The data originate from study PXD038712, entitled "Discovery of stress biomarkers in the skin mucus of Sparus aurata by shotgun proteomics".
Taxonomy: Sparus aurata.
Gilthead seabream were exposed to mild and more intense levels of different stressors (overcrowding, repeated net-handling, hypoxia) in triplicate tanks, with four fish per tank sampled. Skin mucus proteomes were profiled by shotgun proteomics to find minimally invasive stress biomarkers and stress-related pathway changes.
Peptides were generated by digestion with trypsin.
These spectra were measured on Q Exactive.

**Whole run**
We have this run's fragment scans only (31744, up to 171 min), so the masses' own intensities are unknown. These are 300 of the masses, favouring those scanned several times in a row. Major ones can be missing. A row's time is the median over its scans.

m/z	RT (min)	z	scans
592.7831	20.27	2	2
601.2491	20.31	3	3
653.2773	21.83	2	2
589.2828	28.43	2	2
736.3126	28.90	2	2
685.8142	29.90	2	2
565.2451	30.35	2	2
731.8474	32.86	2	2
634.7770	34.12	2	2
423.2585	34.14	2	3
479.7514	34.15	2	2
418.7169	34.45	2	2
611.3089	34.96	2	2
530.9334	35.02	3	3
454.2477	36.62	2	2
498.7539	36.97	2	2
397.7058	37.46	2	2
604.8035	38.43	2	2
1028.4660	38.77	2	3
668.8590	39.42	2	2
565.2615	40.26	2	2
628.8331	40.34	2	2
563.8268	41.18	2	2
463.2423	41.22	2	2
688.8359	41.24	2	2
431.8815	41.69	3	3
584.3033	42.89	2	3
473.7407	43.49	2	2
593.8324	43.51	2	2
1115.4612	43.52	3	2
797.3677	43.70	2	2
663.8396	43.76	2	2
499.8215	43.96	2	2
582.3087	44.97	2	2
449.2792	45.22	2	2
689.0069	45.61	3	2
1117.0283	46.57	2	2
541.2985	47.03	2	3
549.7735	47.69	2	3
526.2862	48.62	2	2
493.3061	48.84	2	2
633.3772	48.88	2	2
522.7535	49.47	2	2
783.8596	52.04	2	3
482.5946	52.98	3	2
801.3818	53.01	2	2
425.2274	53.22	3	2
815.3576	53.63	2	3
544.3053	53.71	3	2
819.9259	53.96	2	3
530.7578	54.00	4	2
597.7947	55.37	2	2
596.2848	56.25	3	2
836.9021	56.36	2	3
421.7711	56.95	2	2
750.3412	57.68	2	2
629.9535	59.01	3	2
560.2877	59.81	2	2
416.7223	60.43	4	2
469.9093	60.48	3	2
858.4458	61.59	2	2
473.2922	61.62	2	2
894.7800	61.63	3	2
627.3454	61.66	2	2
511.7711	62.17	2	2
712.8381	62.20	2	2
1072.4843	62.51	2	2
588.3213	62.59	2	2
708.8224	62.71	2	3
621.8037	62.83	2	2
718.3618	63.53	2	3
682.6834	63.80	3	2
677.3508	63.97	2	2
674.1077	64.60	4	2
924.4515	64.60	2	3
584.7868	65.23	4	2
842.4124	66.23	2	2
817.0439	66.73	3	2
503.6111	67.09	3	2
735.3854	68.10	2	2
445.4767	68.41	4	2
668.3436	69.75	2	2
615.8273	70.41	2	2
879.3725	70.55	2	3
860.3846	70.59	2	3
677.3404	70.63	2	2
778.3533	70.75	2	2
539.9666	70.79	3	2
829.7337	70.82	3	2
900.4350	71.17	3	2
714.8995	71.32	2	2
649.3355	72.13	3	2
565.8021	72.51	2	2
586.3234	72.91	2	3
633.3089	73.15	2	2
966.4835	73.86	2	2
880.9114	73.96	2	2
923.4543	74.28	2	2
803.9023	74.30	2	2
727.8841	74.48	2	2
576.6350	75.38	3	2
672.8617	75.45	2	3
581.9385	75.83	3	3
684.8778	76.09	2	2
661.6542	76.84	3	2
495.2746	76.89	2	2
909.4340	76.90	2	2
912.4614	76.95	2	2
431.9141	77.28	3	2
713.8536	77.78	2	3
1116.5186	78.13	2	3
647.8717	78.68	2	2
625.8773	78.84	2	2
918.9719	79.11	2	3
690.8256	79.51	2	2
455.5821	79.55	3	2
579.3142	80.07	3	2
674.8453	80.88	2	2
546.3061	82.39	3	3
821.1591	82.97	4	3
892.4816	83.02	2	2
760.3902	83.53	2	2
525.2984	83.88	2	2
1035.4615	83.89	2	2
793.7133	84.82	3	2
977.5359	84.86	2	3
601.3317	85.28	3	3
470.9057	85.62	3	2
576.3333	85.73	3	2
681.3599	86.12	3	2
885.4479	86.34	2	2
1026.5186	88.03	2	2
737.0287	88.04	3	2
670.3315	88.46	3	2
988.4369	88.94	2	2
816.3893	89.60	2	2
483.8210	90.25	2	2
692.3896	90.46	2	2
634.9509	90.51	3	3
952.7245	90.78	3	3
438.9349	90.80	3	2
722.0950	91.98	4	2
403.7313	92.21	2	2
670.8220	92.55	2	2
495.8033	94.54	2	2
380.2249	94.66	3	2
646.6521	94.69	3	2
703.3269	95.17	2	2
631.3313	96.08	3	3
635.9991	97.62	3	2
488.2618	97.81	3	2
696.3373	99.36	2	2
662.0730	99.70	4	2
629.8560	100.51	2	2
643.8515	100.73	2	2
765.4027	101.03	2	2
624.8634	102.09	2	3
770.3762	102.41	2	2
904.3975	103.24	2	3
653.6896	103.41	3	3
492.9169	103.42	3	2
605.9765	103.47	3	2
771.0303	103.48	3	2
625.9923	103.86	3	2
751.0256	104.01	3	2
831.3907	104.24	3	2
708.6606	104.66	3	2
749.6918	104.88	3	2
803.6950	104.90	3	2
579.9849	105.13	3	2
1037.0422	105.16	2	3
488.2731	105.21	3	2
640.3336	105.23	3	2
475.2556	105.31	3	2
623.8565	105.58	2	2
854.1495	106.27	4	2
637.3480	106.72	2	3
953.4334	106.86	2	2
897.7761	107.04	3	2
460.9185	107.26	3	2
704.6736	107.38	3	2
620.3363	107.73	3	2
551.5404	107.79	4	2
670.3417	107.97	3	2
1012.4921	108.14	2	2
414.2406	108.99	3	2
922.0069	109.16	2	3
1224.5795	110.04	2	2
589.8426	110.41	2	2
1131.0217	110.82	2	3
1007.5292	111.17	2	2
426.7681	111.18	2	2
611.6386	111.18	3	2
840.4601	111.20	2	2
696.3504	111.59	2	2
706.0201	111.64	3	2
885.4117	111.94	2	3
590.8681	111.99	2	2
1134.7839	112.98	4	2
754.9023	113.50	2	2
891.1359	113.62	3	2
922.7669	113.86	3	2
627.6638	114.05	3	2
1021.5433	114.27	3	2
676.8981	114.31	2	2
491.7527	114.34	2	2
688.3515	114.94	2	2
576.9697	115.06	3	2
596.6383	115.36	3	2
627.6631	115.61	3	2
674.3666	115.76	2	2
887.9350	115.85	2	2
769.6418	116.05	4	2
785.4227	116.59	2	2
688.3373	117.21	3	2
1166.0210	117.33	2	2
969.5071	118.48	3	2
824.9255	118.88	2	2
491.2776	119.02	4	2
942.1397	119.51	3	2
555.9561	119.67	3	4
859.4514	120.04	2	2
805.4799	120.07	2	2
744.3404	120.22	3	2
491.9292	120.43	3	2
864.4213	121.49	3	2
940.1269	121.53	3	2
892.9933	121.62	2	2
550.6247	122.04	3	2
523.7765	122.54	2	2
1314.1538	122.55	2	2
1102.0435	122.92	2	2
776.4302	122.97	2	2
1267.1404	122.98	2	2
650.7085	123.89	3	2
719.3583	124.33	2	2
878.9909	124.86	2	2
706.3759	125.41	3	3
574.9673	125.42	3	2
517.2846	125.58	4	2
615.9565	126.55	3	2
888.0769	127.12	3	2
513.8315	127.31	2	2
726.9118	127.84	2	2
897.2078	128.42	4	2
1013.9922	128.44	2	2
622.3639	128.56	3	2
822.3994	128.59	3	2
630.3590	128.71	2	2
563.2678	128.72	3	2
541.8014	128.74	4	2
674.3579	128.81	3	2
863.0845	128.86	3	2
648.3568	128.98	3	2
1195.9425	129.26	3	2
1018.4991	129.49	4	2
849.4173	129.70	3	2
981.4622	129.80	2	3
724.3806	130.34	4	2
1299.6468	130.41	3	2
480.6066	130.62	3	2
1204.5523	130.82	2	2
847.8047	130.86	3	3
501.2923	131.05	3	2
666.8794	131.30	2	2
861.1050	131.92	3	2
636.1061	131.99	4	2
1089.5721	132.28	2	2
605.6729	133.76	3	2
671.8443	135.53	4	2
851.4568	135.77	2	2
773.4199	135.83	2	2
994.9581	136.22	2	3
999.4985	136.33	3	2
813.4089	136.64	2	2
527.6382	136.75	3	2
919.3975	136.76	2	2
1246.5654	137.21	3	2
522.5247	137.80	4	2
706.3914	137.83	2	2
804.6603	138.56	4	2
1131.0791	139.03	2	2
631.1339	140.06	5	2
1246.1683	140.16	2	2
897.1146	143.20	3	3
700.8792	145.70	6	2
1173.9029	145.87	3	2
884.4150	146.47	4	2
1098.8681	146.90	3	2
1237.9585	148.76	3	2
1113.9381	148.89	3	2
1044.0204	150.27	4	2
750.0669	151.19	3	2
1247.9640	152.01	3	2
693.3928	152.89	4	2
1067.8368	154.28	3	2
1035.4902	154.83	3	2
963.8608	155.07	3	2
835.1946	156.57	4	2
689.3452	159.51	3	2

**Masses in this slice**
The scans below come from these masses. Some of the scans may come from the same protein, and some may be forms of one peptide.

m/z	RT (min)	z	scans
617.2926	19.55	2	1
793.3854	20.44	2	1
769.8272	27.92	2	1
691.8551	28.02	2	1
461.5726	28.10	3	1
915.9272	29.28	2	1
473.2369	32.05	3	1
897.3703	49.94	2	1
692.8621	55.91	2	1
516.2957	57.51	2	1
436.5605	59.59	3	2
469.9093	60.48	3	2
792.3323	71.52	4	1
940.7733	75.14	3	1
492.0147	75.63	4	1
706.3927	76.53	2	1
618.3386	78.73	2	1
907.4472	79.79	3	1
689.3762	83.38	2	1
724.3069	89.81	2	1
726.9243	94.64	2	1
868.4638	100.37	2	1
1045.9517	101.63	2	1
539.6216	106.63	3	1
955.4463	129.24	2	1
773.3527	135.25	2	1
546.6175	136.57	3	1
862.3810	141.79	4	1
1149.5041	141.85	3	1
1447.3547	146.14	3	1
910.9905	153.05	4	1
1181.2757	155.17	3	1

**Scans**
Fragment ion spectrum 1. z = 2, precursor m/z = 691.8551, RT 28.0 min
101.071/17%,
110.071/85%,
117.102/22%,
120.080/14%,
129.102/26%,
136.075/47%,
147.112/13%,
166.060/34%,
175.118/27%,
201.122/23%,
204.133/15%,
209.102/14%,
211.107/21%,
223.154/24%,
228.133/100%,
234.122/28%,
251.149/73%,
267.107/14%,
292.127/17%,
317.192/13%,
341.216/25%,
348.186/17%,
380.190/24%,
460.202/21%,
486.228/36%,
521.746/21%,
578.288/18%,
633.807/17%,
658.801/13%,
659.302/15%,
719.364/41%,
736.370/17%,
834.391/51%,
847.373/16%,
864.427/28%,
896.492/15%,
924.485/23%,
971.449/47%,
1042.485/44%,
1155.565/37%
Likeliest peptide: VQIAHDSAGLSER
How sure: 0.99
Other possibilities: nothing close
From: a variant or close relative of KH-type splicing regulatory protein (KHSRP, A0A671TKQ4)
Fragment annotation: 101.071 Q immonium; 110.071 H immonium; 175.118 y1; 201.122 int. LS; 209.102 int. AH; 211.107 b2-NH3; 228.133 b2; 341.216 b3; 486.228 y9++; 521.746 y10++; 578.288 y11++; 633.807 y12-NH3++; 719.364 y7; 834.391 y8; 971.449 y9; 1042.485 y10; 1155.565 y11

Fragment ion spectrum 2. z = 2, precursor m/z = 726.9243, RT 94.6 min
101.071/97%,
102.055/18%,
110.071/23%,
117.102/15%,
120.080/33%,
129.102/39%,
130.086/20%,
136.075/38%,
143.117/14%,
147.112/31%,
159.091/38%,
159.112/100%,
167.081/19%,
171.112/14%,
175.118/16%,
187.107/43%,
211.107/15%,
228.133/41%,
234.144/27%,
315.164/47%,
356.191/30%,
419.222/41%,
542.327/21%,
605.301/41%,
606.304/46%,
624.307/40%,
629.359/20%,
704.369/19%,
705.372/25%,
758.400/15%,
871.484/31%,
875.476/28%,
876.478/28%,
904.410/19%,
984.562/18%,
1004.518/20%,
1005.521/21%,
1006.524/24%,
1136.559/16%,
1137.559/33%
Likeliest peptide: VQQLILESPLGQK
How sure: 0.99
Other possibilities: nothing close
From: leucine--tRNA ligase (LARS2, A0A671WA09)
Fragment annotation: 101.071 Q immonium; 102.055 E immonium; 129.102 y1-H2O; 130.086 y1-NH3; 147.112 y1; 211.107 b2-NH3; 228.133 b2; 315.164 y3-NH3; 356.191 b3; 542.327 y5; 629.359 y6; 758.400 y7; 871.484 y8; 984.562 y9

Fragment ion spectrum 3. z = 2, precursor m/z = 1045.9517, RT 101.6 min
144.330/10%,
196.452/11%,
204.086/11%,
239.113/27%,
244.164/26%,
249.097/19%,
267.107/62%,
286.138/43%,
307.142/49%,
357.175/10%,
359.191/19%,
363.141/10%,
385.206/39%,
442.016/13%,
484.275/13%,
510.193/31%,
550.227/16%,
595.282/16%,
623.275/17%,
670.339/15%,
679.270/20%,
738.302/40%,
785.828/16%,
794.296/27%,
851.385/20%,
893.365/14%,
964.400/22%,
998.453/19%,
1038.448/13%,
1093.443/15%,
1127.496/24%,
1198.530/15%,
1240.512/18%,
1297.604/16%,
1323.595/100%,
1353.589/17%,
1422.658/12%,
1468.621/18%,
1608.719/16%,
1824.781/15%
Likeliest peptide: HENEIDLFEAVDENEC[Carbamidomethyl]K
How sure: 0.99
Other possibilities: nothing close
From: Prostaglandin E synthase 3 (ptges3b, A0A671VPR1)
Fragment annotation: 239.113 a2; 249.097 b2-H2O; 267.107 b2; 286.138 int. AVD; 307.142 y2; 357.175 int. NEI; 363.141 b3-H2O; 510.193 b4; 550.227 y4; 595.282 a5; 623.275 b5; 679.270 y5; 738.302 b6; 794.296 y6; 851.385 b7; 893.365 y7; 964.400 y8; 998.453 b8; 1093.443 y9; 1127.496 b9; 1198.530 b10; 1240.512 y10; 1297.604 b11; 1353.589 y11; 1468.621 y12; 1824.781 y15

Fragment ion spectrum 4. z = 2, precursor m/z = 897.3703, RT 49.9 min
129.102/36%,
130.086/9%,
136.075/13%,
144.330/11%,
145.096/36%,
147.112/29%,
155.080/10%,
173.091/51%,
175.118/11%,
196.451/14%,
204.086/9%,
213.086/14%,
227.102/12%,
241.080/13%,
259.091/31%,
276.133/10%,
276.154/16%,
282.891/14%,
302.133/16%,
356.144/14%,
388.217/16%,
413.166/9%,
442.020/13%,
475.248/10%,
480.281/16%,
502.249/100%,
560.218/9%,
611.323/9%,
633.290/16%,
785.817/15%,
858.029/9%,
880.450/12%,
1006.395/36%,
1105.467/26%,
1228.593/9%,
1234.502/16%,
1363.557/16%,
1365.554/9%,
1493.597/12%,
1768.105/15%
Likeliest peptide: TAEEEEVDEEMPEEK
How sure: 0.99
Other possibilities: nothing close
From: Protein Ycf2-like (LOC115585382, A0A671U342)
Fragment annotation: 129.102 y1-H2O; 130.086 y1-NH3; 145.096 a2; 147.112 y1; 155.080 b2-H2O; 173.091 b2; 227.102 int. PE; 241.080 int. EE-H2O; 259.091 int. EE; 276.154 y2; 302.133 b3; 356.144 int. PEE; 413.166 b4-H2O; 502.249 y4; 560.218 b5; 633.290 y5; 1006.395 y8; 1105.467 y9; 1234.502 y10; 1363.557 y11

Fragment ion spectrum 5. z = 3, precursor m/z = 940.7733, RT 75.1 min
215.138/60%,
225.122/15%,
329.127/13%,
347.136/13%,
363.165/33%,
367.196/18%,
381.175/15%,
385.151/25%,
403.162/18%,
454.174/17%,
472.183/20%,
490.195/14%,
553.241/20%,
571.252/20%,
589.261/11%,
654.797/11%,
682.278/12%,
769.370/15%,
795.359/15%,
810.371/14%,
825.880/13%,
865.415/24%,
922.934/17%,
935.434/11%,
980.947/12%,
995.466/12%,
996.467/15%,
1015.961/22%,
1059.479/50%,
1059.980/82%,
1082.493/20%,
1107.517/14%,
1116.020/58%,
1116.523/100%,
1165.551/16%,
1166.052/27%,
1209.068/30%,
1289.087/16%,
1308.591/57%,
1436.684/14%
Likeliest peptide: none found

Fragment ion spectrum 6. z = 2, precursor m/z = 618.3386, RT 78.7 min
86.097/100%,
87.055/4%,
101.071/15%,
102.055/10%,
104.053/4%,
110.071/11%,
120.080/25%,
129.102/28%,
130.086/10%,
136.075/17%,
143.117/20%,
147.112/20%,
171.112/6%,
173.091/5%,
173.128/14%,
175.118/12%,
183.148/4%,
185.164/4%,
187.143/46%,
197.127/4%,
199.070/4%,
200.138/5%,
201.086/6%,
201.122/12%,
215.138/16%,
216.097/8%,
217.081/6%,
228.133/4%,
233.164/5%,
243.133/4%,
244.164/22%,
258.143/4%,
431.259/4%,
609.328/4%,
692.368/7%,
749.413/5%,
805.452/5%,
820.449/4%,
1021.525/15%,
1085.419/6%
Likeliest peptide: TLSEINFGQVK
How sure: 0.90
Other possibilities: nothing close
From: Mitogen-activated protein kinase kinase kinase kinase (MAP4K3, A0A671WZI9)
Fragment annotation: 86.097 L/I immonium; 87.055 N immonium; 101.071 Q immonium; 102.055 E immonium; 120.080 F immonium; 129.102 y1-H2O; 130.086 y1-NH3; 147.112 y1; 173.128 int. LS-CO; 187.143 a2; 197.127 b2-H2O; 199.070 int. SE-H2O; 200.138 int. IN-CO; 201.122 int. LS; 215.138 b2; 217.081 int. SE; 228.133 int. IN; 243.133 int. EI; 431.259 y4; 609.328 prec-H2O++; 692.368 y6; 805.452 y7; 1021.525 y9

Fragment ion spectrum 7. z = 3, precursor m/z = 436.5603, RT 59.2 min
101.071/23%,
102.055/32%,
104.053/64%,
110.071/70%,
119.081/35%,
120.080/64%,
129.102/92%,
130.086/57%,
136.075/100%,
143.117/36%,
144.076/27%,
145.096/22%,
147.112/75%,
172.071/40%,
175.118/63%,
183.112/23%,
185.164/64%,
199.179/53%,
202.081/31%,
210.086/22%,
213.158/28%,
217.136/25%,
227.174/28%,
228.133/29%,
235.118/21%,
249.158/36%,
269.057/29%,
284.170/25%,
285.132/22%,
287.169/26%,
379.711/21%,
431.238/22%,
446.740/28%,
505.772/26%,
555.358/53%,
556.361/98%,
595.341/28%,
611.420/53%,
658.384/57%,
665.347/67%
Likeliest peptide: NGMILNPHFHK
How sure: 0.99
Other possibilities: nothing close
From: 60S ribosomal protein L13 (RPL13, A0A671XSV9)
Fragment annotation: 104.053 M immonium; 110.071 H immonium; 120.080 F immonium; 129.102 y1-H2O; 130.086 y1-NH3; 144.076 a2; 147.112 y1; 172.071 b2; 284.170 y2; 431.238 y3; 446.740 y7++; 665.347 y5

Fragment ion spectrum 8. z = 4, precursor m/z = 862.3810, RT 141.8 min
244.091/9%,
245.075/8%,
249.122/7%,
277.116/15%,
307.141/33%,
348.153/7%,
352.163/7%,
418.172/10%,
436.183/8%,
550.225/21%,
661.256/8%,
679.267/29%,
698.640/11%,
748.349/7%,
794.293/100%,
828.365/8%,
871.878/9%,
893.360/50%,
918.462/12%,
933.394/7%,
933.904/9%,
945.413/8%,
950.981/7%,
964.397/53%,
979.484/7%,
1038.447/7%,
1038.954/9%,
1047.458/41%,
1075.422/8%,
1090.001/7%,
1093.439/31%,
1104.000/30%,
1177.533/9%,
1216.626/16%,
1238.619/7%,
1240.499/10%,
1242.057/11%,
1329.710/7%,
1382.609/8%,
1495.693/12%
Against scan 3, the neutral mass is about 1355.61 Da heavier. Recurring here: that scan's y2, y4, y5, y6, y7, y8, y9 and y10.
Likeliest peptide: FGFSC[Carbamidomethyl]LGGTDSVKHENEIDLFEAVDENEC[Carbamidomethyl]K
How sure: 0.90
Other possibilities: nothing close
From: Prostaglandin E synthase 3 (ptges3b, A0A671VPR1)
Fragment annotation: 244.091 int. EN; 245.075 int. DE; 249.122 int. FE-CO; 277.116 int. FE; 307.141 y2; 348.153 int. FEA; 352.163 b3; 418.172 y3-H2O; 436.183 y3; 550.225 y4; 661.256 y5-H2O; 679.267 y5; 698.640 b19+++; 794.293 y6; 828.365 b22+++; 893.360 y7; 964.397 y8; 1038.447 b19-H2O++; 1038.954 b19-NH3++; 1047.458 b19++; 1075.422 y9-H2O; 1093.439 y9; 1104.000 b20++; 1177.533 b21++; 1240.499 y10; 1242.057 b22++

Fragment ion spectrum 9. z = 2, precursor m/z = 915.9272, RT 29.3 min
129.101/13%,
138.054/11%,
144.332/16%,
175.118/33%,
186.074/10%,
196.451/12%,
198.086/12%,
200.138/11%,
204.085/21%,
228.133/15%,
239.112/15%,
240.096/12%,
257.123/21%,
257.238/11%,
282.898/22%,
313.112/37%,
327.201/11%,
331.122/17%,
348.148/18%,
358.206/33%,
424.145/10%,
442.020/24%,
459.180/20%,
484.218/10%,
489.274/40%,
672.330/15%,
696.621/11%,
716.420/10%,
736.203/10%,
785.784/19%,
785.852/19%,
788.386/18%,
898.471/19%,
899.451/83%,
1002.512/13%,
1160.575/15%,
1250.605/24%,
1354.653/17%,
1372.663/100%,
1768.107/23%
Likeliest peptide: DSQQPDGTTINTNTPNK
How sure: 0.90
Other possibilities: nothing close
From: Serine/threonine-protein phosphatase (ppp3cca, A0A671VYG9)
Fragment annotation: 129.101 y1-H2O; 313.112 b3-H2O; 331.122 b3; 358.206 y3; 459.180 b4; 788.386 y7; 1002.512 y9; 1160.575 y11; 1354.653 y13-H2O; 1372.663 y13

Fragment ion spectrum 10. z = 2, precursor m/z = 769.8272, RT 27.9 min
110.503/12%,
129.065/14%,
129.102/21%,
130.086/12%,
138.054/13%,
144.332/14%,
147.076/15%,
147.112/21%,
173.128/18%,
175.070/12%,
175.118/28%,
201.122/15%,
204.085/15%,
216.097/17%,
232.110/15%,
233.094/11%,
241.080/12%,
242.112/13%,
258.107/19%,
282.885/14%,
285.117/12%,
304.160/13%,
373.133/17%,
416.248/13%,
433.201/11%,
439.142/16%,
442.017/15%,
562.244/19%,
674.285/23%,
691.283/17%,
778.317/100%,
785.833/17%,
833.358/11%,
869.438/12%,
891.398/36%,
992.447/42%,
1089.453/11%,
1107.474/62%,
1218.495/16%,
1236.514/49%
Likeliest peptide: SSQEDTLSEEEER
How sure: 0.99
Other possibilities: nothing close
From: Synembryn (RIC8B, A0A671XRK8)
Fragment annotation: 147.076 a2; 173.128 int. LS-CO; 175.070 b2; 175.118 y1; 201.122 int. LS; 216.097 int. SQ; 258.107 int. QE; 285.117 b3-H2O; 304.160 y2; 373.133 int. QED; 433.201 y3; 562.244 y4; 691.283 y5; 778.317 y6; 891.398 y7; 992.447 y8; 1107.474 y9; 1218.495 y10-H2O; 1236.514 y10

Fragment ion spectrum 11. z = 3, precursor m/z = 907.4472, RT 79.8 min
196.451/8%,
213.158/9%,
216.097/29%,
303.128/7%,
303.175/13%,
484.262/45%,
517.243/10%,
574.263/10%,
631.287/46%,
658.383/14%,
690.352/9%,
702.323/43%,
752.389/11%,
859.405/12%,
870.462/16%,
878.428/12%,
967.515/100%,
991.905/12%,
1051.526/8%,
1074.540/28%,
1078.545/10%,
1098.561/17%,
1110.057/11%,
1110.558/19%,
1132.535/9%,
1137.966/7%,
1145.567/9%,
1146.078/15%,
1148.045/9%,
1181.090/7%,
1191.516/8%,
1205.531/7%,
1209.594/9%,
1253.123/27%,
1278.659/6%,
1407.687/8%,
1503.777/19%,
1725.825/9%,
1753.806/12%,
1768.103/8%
Likeliest peptide: SQSGAAAPRPPGTTAGSQMPPDLLEQR
How sure: 0.90
Other possibilities: nothing close
From: LSM14A mRNA processing body assembly factor b (LSM14A, A0A671XC18)
Fragment annotation: 216.097 b2; 303.128 b3; 303.175 y2; 484.262 y8++; 658.383 y5; 870.462 y7; 967.515 y8; 1074.540 y20++; 1098.561 y9; 1110.057 y21++; 1110.558 y21++ iso1; 1145.567 y22++; 1146.078 y22++ iso1; 1181.090 y23++; 1209.594 b25++; 1253.123 y25++; 1407.687 b16; 1725.825 a19; 1753.806 b19

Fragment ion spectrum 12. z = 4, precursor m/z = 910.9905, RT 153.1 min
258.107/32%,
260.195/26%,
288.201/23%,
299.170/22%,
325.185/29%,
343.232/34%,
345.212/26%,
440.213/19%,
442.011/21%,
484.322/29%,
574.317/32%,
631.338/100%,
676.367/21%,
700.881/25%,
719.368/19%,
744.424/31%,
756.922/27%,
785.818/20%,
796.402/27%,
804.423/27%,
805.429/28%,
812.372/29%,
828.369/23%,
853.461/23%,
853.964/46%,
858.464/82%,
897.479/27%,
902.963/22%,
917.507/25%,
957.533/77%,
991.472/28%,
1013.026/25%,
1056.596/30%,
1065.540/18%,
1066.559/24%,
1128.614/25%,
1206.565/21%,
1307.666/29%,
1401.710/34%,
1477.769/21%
Likeliest peptide: KLTPFTIQENLNLALNSASAIGC[Carbamidomethyl]QVVNIGAQDLK
How sure: 0.90
Other possibilities: nothing close
From: Plastin-3 (LOC115568982, A0A671WPF7)
Fragment annotation: 258.107 int. QE; 260.195 y2; 299.170 int. NLA; 343.232 b3; 574.317 y5; 631.338 y6; 744.424 y7; 756.922 b13++; 858.464 y8; 957.533 y9; 1056.596 y10; 1401.710 y13

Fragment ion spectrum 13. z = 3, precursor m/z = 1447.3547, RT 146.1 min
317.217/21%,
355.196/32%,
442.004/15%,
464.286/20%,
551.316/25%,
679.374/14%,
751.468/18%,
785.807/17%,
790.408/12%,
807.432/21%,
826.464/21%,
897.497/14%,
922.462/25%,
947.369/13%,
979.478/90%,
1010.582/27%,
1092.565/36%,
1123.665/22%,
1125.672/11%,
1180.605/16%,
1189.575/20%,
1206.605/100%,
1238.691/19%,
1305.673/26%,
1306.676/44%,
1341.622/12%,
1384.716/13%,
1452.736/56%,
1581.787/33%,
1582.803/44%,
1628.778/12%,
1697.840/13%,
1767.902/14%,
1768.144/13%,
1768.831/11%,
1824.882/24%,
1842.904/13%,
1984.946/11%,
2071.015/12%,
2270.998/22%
Likeliest peptide: TASIKPEVALLDTQDMENISEDDGWEFVNLGDQQSFGIK
How sure: 0.99
Other possibilities: nothing close
From: Karyopherin (importin) beta 3 (IPO5, A0A671UIE3)
Fragment annotation: 317.217 y3; 355.196 b4-H2O; 464.286 y4; 551.316 y5; 679.374 y6; 790.408 y7-NH3; 807.432 y7; 826.464 b8; 897.497 b9; 922.462 y8; 979.478 y9; 1010.582 b10; 1092.565 y10; 1123.665 b11; 1189.575 y11-NH3; 1206.605 y11; 1238.691 b12; 1305.673 y12; 1452.736 y13; 1581.787 y14; 1582.803 y14 iso1; 1824.882 y16; 1842.904 b17; 2270.998 y20

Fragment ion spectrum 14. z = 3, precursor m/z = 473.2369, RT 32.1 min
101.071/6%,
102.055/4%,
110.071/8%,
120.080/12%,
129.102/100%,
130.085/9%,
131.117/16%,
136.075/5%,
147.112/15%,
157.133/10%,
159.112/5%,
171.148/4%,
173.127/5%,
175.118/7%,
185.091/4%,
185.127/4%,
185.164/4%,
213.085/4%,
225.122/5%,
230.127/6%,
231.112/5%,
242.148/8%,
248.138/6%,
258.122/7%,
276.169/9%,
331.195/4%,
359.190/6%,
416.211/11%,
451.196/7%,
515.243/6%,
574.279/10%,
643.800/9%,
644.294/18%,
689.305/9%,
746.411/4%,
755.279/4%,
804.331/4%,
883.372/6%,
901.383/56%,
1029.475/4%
Likeliest peptide: IQFKPDDGTGPDK
How sure: 0.99
Other possibilities: nothing close
From: KH-type splicing regulatory protein (KHSRP, A0A671TKQ4)
Fragment annotation: 101.071 Q immonium; 120.080 F immonium; 129.102 y1-H2O; 130.085 y1-NH3; 147.112 y1; 185.091 int. PD-CO; 213.085 int. PD; 225.122 b2-NH3; 242.148 b2; 276.169 int. FK; 359.190 y3; 416.211 y4; 451.196 y9++; 515.243 y10++; 574.279 y6; 643.800 y12-H2O++; 644.294 y12-NH3++; 689.305 y7; 804.331 y8; 883.372 y9-H2O; 901.383 y9; 1029.475 y10

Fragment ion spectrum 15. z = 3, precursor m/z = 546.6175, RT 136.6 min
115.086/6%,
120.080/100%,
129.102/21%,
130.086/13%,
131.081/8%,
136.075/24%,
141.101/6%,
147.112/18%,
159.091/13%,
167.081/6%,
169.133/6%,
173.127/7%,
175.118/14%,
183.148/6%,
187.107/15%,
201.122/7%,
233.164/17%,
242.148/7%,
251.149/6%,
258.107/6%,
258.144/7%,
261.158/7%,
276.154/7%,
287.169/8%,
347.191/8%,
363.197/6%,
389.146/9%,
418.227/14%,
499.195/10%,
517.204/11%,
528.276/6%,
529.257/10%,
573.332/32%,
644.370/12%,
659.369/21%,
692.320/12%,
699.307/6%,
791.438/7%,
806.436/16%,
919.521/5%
Likeliest peptide: unidentified

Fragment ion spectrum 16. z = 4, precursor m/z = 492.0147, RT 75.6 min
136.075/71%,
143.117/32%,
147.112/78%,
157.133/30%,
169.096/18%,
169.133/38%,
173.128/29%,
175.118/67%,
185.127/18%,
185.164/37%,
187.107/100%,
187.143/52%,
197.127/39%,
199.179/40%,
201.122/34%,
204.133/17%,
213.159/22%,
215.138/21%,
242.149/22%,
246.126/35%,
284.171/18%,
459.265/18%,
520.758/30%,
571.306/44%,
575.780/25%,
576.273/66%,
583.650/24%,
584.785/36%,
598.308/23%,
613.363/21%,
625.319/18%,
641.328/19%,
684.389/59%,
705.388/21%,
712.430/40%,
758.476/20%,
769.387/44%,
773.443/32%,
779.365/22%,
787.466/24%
Likeliest peptide: KLEAELLQIEDRHQDK
How sure: 0.90
Other possibilities: nothing close
From: SWI/SNF-related matrix-associated actin-dependent regulator of chromatin subfamily E member 1 (SMARCE1, A0A671UNQ3)
Fragment annotation: 147.112 y1; 520.758 y8++; 571.306 b5; 575.780 y9-H2O++; 576.273 y9-NH3++; 584.785 y9++; 641.328 y10++; 684.389 b6

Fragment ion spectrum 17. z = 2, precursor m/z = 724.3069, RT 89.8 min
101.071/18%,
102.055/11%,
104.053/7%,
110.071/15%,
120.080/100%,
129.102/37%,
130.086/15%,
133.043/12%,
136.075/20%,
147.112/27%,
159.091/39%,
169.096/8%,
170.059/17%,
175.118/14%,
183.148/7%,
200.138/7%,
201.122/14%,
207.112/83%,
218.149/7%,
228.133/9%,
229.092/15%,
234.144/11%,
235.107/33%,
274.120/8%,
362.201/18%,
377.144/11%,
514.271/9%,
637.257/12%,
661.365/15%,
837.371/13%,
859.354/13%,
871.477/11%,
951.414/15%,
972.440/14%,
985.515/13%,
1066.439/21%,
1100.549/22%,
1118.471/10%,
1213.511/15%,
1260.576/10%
Likeliest peptide: SFFDNLSC[Carbamidomethyl]DGASK
How sure: 0.90
Other possibilities: nothing close
From: LSM14A mRNA processing body assembly factor b (LSM14A, A0A671XC18)
Fragment annotation: 120.080 F immonium; 129.102 y1-H2O; 130.086 y1-NH3; 133.043 C(cam) immonium; 147.112 y1; 200.138 int. NL-CO; 201.122 int. LS; 207.112 a2; 228.133 int. NL; 234.144 y2; 235.107 b2; 362.201 y4; 377.144 int. FDN; 637.257 y6; 837.371 y8; 951.414 y9; 1066.439 y10; 1213.511 y11

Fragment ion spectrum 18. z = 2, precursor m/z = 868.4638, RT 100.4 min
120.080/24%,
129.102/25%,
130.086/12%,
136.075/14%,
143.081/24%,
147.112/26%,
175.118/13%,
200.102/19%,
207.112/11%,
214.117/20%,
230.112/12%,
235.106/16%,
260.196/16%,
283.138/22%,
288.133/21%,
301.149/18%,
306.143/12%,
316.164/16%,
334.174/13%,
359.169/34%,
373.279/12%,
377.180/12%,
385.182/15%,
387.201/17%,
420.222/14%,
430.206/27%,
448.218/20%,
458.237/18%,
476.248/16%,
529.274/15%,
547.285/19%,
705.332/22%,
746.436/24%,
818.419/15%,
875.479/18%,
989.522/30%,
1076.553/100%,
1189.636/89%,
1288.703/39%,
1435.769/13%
Likeliest peptide: AAASFVLSNESNTALLK
How sure: 0.99
Other possibilities: nothing close
From: Karyopherin (importin) beta 3 (IPO5, A0A671UIE3)
Fragment annotation: 120.080 F immonium; 129.102 y1-H2O; 130.086 y1-NH3; 143.081 b2; 147.112 y1; 207.112 int. SF-CO; 214.117 b3; 230.112 int. AAS; 235.106 int. SF; 260.196 y2; 283.138 b4-H2O; 288.133 int. ASF-H2O; 301.149 b4; 306.143 int. ASF; 316.164 int. SFV-H2O; 334.174 int. SFV; 373.279 y3; 377.180 int. AASF; 420.222 a5; 430.206 b5-H2O; 448.218 b5; 529.274 b6-H2O; 547.285 b6; 746.436 y7; 875.479 y8; 989.522 y9; 1076.553 y10; 1189.636 y11; 1288.703 y12; 1435.769 y13

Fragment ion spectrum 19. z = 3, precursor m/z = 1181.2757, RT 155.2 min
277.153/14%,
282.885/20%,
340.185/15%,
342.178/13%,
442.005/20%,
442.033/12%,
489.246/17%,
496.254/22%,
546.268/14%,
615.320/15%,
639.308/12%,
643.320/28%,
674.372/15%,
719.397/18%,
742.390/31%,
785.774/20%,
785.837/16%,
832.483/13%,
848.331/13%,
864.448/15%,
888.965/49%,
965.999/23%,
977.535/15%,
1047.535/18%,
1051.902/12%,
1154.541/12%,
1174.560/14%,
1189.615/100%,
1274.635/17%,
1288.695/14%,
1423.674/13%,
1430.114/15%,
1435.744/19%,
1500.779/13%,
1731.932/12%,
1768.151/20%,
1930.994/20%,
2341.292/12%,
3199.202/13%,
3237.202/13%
Likeliest peptide: YLLDTLLYNPELYPGPPFFVPDAQVQSLFGK
How sure: 0.90
Other possibilities: nothing close
From: thiopurine S-methyltransferase (LOC115578729, A0A671VXK9)
Fragment annotation: 277.153 b2; 340.185 y6++; 342.178 int. PPF; 489.246 int. PPFF; 496.254 int. PGPPF; 639.308 int. PDAQVQ; 643.320 int. PGPPFF; 719.397 b6; 832.483 b7; 888.965 y16++; 965.999 y18++; 977.535 y9; 1047.535 y19++; 1189.615 y11; 1288.695 y12; 1435.744 y13; 1930.994 y18

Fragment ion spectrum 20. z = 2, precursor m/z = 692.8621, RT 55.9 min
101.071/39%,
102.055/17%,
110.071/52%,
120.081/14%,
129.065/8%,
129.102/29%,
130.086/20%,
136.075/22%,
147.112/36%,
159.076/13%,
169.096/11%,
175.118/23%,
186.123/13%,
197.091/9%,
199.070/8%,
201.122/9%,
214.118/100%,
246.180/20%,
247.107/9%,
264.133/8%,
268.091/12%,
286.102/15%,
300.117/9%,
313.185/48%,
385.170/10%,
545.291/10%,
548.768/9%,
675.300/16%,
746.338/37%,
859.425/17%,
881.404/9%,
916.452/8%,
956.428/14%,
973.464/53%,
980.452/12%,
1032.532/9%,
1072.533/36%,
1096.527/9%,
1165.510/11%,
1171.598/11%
Likeliest peptide: VNVVNLANEQER
How sure: 0.99
Other possibilities: nothing close
From: Autophagy-related protein 101 (ATG101, A0A671VH59)
Fragment annotation: 101.071 Q immonium; 102.055 E immonium; 175.118 y1; 186.123 a2; 197.091 b2-NH3; 214.118 b2; 313.185 b3; 675.300 y5; 746.338 y6; 859.425 y7; 973.464 y8; 1072.533 y9; 1171.598 y10

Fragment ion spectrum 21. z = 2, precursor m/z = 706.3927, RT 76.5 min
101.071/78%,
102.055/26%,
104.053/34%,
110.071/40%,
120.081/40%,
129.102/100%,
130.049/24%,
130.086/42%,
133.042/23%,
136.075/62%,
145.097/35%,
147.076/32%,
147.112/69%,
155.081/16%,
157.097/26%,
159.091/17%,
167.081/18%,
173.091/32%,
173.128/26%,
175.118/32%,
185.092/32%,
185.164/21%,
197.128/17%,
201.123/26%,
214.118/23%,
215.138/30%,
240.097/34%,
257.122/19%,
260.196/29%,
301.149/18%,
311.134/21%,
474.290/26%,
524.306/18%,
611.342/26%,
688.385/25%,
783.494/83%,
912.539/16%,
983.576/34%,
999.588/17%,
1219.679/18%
Likeliest peptide: TAQQAEPLVVDLK
How sure: 0.99
Other possibilities: nothing close
From: DAB adaptor protein 2 (DAB2, A0A671XHX1)
Fragment annotation: 101.071 Q immonium; 102.055 E immonium; 129.102 y1-H2O; 130.086 y1-NH3; 145.097 a2; 147.112 y1; 155.081 b2-H2O; 173.091 b2; 260.196 y2; 301.149 b3; 474.290 y4; 524.306 int. PLVVD; 611.342 y11-H2O++; 783.494 y7; 912.539 y8; 983.576 y9

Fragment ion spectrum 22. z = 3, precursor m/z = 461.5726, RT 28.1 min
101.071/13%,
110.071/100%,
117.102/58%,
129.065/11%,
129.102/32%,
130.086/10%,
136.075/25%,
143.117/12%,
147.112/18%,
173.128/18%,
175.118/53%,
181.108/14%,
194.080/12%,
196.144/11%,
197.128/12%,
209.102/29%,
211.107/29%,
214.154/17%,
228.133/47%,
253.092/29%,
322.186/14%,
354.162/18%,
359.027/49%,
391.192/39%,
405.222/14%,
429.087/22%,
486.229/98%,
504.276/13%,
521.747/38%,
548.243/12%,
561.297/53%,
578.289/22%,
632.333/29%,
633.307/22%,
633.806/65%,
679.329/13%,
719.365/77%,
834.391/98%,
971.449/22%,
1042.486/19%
Same neutral mass as scan 1, in a different charge state and at about the same time. Recurring here: scan 1's y1, y7, y8, y9, y9++, y10, y10++ and y11++.
Likeliest peptide: VQIAHDSAGLSER
How sure: 0.99
Other possibilities: nothing close
From: a variant or close relative of KH-type splicing regulatory protein (KHSRP, A0A671TKQ4)
Fragment annotation: 101.071 Q immonium; 110.071 H immonium; 129.065 int. AG; 175.118 y1; 181.108 int. AH-CO; 209.102 int. AH; 211.107 b2-NH3; 228.133 b2; 253.092 int. HD; 322.186 int. IAH; 391.192 y3; 486.229 y9++; 504.276 y4; 521.747 y10++; 561.297 y5; 578.289 y11++; 632.333 y6; 633.307 y12-H2O++; 633.806 y12-NH3++; 719.365 y7; 834.391 y8; 971.449 y9; 1042.486 y10

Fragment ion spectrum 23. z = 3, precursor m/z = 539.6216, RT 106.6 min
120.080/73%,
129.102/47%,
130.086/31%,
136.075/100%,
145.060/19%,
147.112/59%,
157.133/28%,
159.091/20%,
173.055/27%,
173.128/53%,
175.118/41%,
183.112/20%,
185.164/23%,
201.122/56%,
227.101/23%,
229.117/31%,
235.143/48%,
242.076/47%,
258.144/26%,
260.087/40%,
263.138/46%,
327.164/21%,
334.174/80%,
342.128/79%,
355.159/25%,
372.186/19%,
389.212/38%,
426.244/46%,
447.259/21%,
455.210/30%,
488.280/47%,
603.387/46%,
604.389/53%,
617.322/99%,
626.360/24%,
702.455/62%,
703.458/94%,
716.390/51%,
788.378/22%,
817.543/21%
Likeliest peptide: VYALPEDLVEVNQK
How sure: 0.99
Other possibilities: nothing close
From: Plastin-3 (LOC115568982, A0A671WPF7)
Fragment annotation: 129.102 y1-H2O; 130.086 y1-NH3; 136.075 Y immonium; 147.112 y1; 235.143 a2; 258.144 y2-NH3; 263.138 b2; 334.174 b3; 342.128 int. PED; 372.186 y3-NH3; 389.212 y3; 447.259 b4; 455.210 int. LPED; 488.280 y4; 617.322 y5; 716.390 y6; 788.378 b7

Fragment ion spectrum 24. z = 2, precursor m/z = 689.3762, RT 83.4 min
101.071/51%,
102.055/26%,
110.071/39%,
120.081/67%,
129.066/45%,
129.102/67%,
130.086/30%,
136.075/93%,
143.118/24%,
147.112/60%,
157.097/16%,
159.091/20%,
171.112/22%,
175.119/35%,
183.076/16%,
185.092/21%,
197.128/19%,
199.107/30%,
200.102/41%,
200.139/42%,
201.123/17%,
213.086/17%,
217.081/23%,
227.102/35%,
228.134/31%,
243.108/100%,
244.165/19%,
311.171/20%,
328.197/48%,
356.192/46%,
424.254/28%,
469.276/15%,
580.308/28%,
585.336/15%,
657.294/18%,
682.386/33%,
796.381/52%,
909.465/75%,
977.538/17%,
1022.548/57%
Likeliest peptide: GANILLTDNGYVK
How sure: 0.90
Other possibilities: nothing close
From: Mitogen-activated protein kinase kinase kinase kinase (MAP4K3, A0A671WZI9)
Fragment annotation: 101.071 a2; 129.066 b2; 129.102 y1-H2O; 130.086 y1-NH3; 136.075 Y immonium; 147.112 y1; 200.139 int. NI-CO; 217.081 int. TD; 228.134 int. NI; 243.108 b3; 328.197 a4; 356.192 b4; 469.276 b5; 580.308 y5; 796.381 y7; 909.465 y8; 1022.548 y9

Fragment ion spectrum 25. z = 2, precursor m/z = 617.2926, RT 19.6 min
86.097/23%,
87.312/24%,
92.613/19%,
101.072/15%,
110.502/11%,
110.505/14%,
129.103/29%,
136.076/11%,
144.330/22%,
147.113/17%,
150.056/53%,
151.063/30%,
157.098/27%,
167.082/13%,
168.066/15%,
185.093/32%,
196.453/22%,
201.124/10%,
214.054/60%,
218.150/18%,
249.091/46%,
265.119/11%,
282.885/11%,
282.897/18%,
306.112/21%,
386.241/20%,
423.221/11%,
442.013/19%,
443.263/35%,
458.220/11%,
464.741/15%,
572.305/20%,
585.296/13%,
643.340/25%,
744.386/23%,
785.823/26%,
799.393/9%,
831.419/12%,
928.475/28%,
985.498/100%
Likeliest peptide: TM[Oxidation]GPSTAEGPAAK
How sure: 0.99
Other possibilities: nothing close
From: RNA binding motif protein 27 (RBM27, A0A671UY20)
Fragment annotation: 129.103 y1-H2O; 147.113 y1; 185.093 b2-CH4SO; 201.124 y2-NH3; 218.150 y2; 249.091 b2; 306.112 b3; 386.241 y4; 443.263 y5; 464.741 y10++; 572.305 y6; 585.296 prec-CH4SO++; 643.340 y7; 744.386 y8; 831.419 y9; 928.475 y10; 985.498 y11

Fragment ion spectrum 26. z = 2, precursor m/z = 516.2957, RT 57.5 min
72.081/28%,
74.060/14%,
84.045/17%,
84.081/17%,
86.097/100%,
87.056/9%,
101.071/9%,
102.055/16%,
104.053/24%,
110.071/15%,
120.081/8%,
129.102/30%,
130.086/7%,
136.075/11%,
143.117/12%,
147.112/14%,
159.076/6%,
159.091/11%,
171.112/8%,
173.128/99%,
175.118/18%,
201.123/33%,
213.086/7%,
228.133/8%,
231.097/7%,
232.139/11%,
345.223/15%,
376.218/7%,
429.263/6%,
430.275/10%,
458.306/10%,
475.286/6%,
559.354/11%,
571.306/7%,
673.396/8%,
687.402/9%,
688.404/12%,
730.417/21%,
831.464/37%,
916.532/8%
Likeliest peptide: SLTGNTILGR
How sure: 0.99
Other possibilities: nothing close
From: GTPase IMAP family member 9-like (gimap4, A0A671VU10)
Fragment annotation: 74.060 T immonium; 86.097 L/I immonium; 87.056 N immonium; 143.117 int. LG-CO; 159.076 int. TG; 171.112 int. LG; 173.128 a2; 175.118 y1; 201.123 b2; 232.139 y2; 345.223 y3; 458.306 y4; 559.354 y5; 673.396 y6; 730.417 y7; 831.464 y8

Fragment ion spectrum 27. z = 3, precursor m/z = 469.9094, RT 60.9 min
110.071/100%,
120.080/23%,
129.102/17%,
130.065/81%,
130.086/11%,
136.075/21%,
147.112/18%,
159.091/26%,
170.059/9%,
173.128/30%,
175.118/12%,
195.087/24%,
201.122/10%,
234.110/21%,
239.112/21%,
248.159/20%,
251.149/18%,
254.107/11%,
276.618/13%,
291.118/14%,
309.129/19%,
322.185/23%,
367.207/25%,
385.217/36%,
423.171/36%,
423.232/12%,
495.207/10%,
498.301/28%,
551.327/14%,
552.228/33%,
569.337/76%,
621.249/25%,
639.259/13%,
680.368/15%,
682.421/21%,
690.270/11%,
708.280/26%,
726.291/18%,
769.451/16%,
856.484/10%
Likeliest peptide: none found

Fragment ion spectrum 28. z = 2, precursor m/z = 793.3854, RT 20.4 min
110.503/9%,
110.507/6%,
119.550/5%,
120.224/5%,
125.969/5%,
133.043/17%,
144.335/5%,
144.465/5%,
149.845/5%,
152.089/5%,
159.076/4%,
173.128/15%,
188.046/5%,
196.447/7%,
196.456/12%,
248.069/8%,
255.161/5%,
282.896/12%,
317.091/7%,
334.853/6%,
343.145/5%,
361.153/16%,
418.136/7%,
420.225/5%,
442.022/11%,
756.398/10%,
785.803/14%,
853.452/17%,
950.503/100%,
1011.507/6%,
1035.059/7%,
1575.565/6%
Likeliest peptide: SIC[Carbamidomethyl]SSTPPPQQQQK
How sure: 0.90
Other possibilities: nothing close
From: Mitogen-activated protein kinase kinase kinase kinase (MAP4K3, A0A671WZI9)
Fragment annotation: 133.043 C(cam) immonium; 173.128 a2; 248.069 int. C[Carbamidomethyl]S; 343.145 b3-H2O; 361.153 b3; 420.225 int. PPPQ; 756.398 y6; 853.452 y7; 950.503 y8

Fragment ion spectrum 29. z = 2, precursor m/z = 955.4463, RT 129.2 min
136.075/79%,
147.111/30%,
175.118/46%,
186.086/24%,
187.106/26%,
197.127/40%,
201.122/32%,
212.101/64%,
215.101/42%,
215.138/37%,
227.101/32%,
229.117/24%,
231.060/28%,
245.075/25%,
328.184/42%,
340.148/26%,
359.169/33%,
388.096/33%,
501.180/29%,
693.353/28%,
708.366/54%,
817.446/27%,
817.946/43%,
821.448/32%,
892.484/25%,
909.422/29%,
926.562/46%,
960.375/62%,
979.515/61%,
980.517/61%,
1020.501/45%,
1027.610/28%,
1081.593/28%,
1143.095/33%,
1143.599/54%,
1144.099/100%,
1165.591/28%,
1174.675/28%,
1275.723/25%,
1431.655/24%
Likeliest peptide: EIDENGSWSAIYQEIR
How sure: 0.90
Other possibilities: nothing close
From: Tyrosine-protein phosphatase non-receptor type (PTPN1, A0A671U7W7)
Fragment annotation: 136.075 Y immonium; 175.118 y1; 215.138 a2; 340.148 b3-H2O; 708.366 y5; 821.448 y6; 892.484 y7; 979.515 y8; 980.517 y8 iso1; 1165.591 y9

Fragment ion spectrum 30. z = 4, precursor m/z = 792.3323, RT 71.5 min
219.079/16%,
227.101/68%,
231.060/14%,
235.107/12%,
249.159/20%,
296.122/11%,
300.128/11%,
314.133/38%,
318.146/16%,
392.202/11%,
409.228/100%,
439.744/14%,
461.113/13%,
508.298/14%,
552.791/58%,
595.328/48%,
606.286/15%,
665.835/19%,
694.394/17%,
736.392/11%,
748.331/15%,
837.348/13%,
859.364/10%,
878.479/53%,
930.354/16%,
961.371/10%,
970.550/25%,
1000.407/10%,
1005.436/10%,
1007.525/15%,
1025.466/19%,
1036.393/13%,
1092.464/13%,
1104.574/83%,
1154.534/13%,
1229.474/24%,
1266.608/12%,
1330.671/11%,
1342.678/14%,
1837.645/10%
Likeliest peptide: ANNPDHSTYNDFDDDDPEPESPVSVPHR
How sure: 0.90
Other possibilities: nothing close
From: Mitogen-activated protein kinase kinase kinase kinase (MAP4K3, A0A671WZI9)
Fragment annotation: 227.101 int. PE; 231.060 int. DD; 296.122 int. PES-H2O; 300.128 b3; 314.133 int. PES; 392.202 y3-NH3; 409.228 y3; 439.744 y8++; 461.113 int. DDDD; 508.298 y4; 552.791 y10++; 595.328 y5; 665.835 y12++; 694.394 y6; 837.348 b8; 878.479 y8; 1000.407 b9; 1007.525 y9; 1104.574 y10; 1229.474 b11; 1330.671 y12
Likely co-fragmented peptide: LYGSAGGPPPEGAESEQDEKDEL (3+, m/z 792.35): 606.286 b7; 748.331 y6; 1005.436 y8; 1092.464 y9

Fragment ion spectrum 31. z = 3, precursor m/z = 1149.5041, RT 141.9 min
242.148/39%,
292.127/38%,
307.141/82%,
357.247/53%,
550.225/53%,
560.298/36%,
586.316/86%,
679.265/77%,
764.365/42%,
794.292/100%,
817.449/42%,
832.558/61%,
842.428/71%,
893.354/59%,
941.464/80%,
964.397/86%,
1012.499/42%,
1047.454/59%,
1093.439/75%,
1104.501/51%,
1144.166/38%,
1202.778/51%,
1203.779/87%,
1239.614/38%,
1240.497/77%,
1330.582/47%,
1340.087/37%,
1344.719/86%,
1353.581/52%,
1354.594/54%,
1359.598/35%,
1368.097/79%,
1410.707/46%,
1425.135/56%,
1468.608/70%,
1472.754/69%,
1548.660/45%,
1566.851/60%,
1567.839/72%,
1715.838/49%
Same neutral mass as scan 8, at another charge and at about the same time. The peaks in common include that scan's y2, y4, y5, y6, y7, y8, y9 and y10.
Likeliest peptide: FGFSC[Carbamidomethyl]LGGTDSVKHENEIDLFEAVDENEC[Carbamidomethyl]K
How sure: 0.90
Other possibilities: nothing close
From: Prostaglandin E synthase 3 (ptges3b, A0A671VPR1)
Fragment annotation: 292.127 int. GFS; 307.141 y2; 550.225 y4; 679.265 y5; 794.292 y6; 893.354 y7; 964.397 y8; 1047.454 b19++; 1093.439 y9; 1240.497 y10; 1330.582 y23-H2O++; 1353.581 y11; 1354.594 y11 iso1; 1359.598 y24-NH3++; 1368.097 y24++; 1468.608 y12

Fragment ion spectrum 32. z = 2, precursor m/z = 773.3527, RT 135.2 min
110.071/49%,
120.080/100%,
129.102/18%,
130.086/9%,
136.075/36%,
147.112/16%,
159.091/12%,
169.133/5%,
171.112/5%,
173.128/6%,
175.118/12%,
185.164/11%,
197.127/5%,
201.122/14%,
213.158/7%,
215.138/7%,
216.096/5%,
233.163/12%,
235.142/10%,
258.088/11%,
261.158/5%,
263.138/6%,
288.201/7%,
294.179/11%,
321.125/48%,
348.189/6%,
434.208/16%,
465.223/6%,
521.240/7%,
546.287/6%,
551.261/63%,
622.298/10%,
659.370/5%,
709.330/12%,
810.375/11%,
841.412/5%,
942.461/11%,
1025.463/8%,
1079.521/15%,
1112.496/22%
Likeliest peptide: [Acetyl]-MFISSQTSAPC[Carbamidomethyl]FK
How sure: 0.90
Other possibilities: nothing close
From: Proteasome assembly chaperone 2 (PSMG2, A0A671TPV9)
Fragment annotation: 120.080 F immonium; 129.102 y1-H2O; 130.086 y1-NH3; 147.112 y1; 173.128 int. IS-CO; 201.122 int. IS; 216.096 int. SQ; 233.163 int. FI-CO; 258.088 int. PC[Carbamidomethyl]; 261.158 int. FI; 294.179 y2; 321.125 b2; 348.189 int. FIS; 434.208 b3; 521.240 b4; 551.261 y4; 622.298 y5; 709.330 y6; 810.375 y7; 1025.463 y9; 1112.496 y10

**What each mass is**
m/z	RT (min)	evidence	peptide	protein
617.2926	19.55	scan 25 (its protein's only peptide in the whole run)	TM[Oxidation]GPSTAEGPAAK	RBM27 (rests on one peptide)
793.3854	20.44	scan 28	SIC[Carbamidomethyl]SSTPPPQQQQK	MAP4K3
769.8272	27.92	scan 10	SSQEDTLSEEEER	RIC8B
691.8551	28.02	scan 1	VQIAHDSAGLSER	a variant or close relative of KHSRP
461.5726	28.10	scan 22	VQIAHDSAGLSER	a variant or close relative of KHSRP
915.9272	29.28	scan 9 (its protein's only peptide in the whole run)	DSQQPDGTTINTNTPNK	ppp3cca (rests on one peptide)
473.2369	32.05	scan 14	IQFKPDDGTGPDK	KHSRP
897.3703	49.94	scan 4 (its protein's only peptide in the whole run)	TAEEEEVDEEMPEEK	Protein Ycf2-like (A0A671U342) (rests on one peptide)
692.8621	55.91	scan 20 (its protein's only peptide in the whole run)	VNVVNLANEQER	ATG101 (rests on one peptide)
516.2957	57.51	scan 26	SLTGNTILGR	gimap4
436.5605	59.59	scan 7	NGMILNPHFHK	RPL13
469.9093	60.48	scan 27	no label	-
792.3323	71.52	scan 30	ANNPDHSTYNDFDDDDPEPESPVSVPHR	MAP4K3
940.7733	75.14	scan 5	no label	-
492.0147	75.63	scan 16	KLEAELLQIEDRHQDK	SMARCE1
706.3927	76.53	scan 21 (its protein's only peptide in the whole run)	TAQQAEPLVVDLK	DAB2 (rests on one peptide)
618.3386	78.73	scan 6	TLSEINFGQVK	MAP4K3
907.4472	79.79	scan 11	SQSGAAAPRPPGTTAGSQMPPDLLEQR	LSM14A
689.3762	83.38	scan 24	GANILLTDNGYVK	MAP4K3
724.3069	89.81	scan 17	SFFDNLSC[Carbamidomethyl]DGASK	LSM14A
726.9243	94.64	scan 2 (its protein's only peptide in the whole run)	VQQLILESPLGQK	LARS2 (rests on one peptide)
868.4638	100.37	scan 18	AAASFVLSNESNTALLK	IPO5
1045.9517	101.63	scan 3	HENEIDLFEAVDENEC[Carbamidomethyl]K	ptges3b
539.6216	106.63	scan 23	VYALPEDLVEVNQK	Plastin-3 (A0A671WPF7)
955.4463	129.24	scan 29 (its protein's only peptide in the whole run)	EIDENGSWSAIYQEIR	PTPN1 (rests on one peptide)
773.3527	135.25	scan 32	[Acetyl]-MFISSQTSAPC[Carbamidomethyl]FK	PSMG2
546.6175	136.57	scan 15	no label	-
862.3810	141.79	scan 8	FGFSC[Carbamidomethyl]LGGTDSVKHENEIDLFEAVDENEC[Carbamidomethyl]K	ptges3b
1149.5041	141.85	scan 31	FGFSC[Carbamidomethyl]LGGTDSVKHENEIDLFEAVDENEC[Carbamidomethyl]K	ptges3b
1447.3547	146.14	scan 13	TASIKPEVALLDTQDMENISEDDGWEFVNLGDQQSFGIK	IPO5
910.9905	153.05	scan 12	KLTPFTIQENLNLALNSASAIGC[Carbamidomethyl]QVVNIGAQDLK	Plastin-3 (A0A671WPF7)
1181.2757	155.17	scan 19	YLLDTLLYNPELYPGPPFFVPDAQVQSLFGK	thiopurine S-methyltransferase (A0A671VXK9)

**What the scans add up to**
- Scans 1, 14 and 22: 2 peptides of KH-type splicing regulatory protein (KHSRP, A0A671TKQ4) or of its close relatives.
- Scans 3, 8 and 31: 2 peptides of Prostaglandin E synthase 3 (ptges3b, A0A671VPR1). These scans cover residues 55-84 of its 178 residues.
- Scans 6, 24, 28 and 30: 4 peptides of Mitogen-activated protein kinase kinase kinase kinase (MAP4K3, A0A671WZI9). These scans cover residues 140-152, 290-317, 330-340 and 452-465 of its 936 residues.
- Scans 11 and 17: 2 peptides of LSM14A mRNA processing body assembly factor b (LSM14A, A0A671XC18). These scans cover residues 187-213 and 335-347 of its 442 residues.
- Scans 12 and 23: 2 peptides of Plastin-3 (LOC115568982, A0A671WPF7). These scans cover residues 165-198 and 582-595 of its 612 residues.
- Scans 13 and 18: 2 peptides of Karyopherin (importin) beta 3 (IPO5, A0A671UIE3). These scans cover residues 197-213 and 634-672 of its 1099 residues.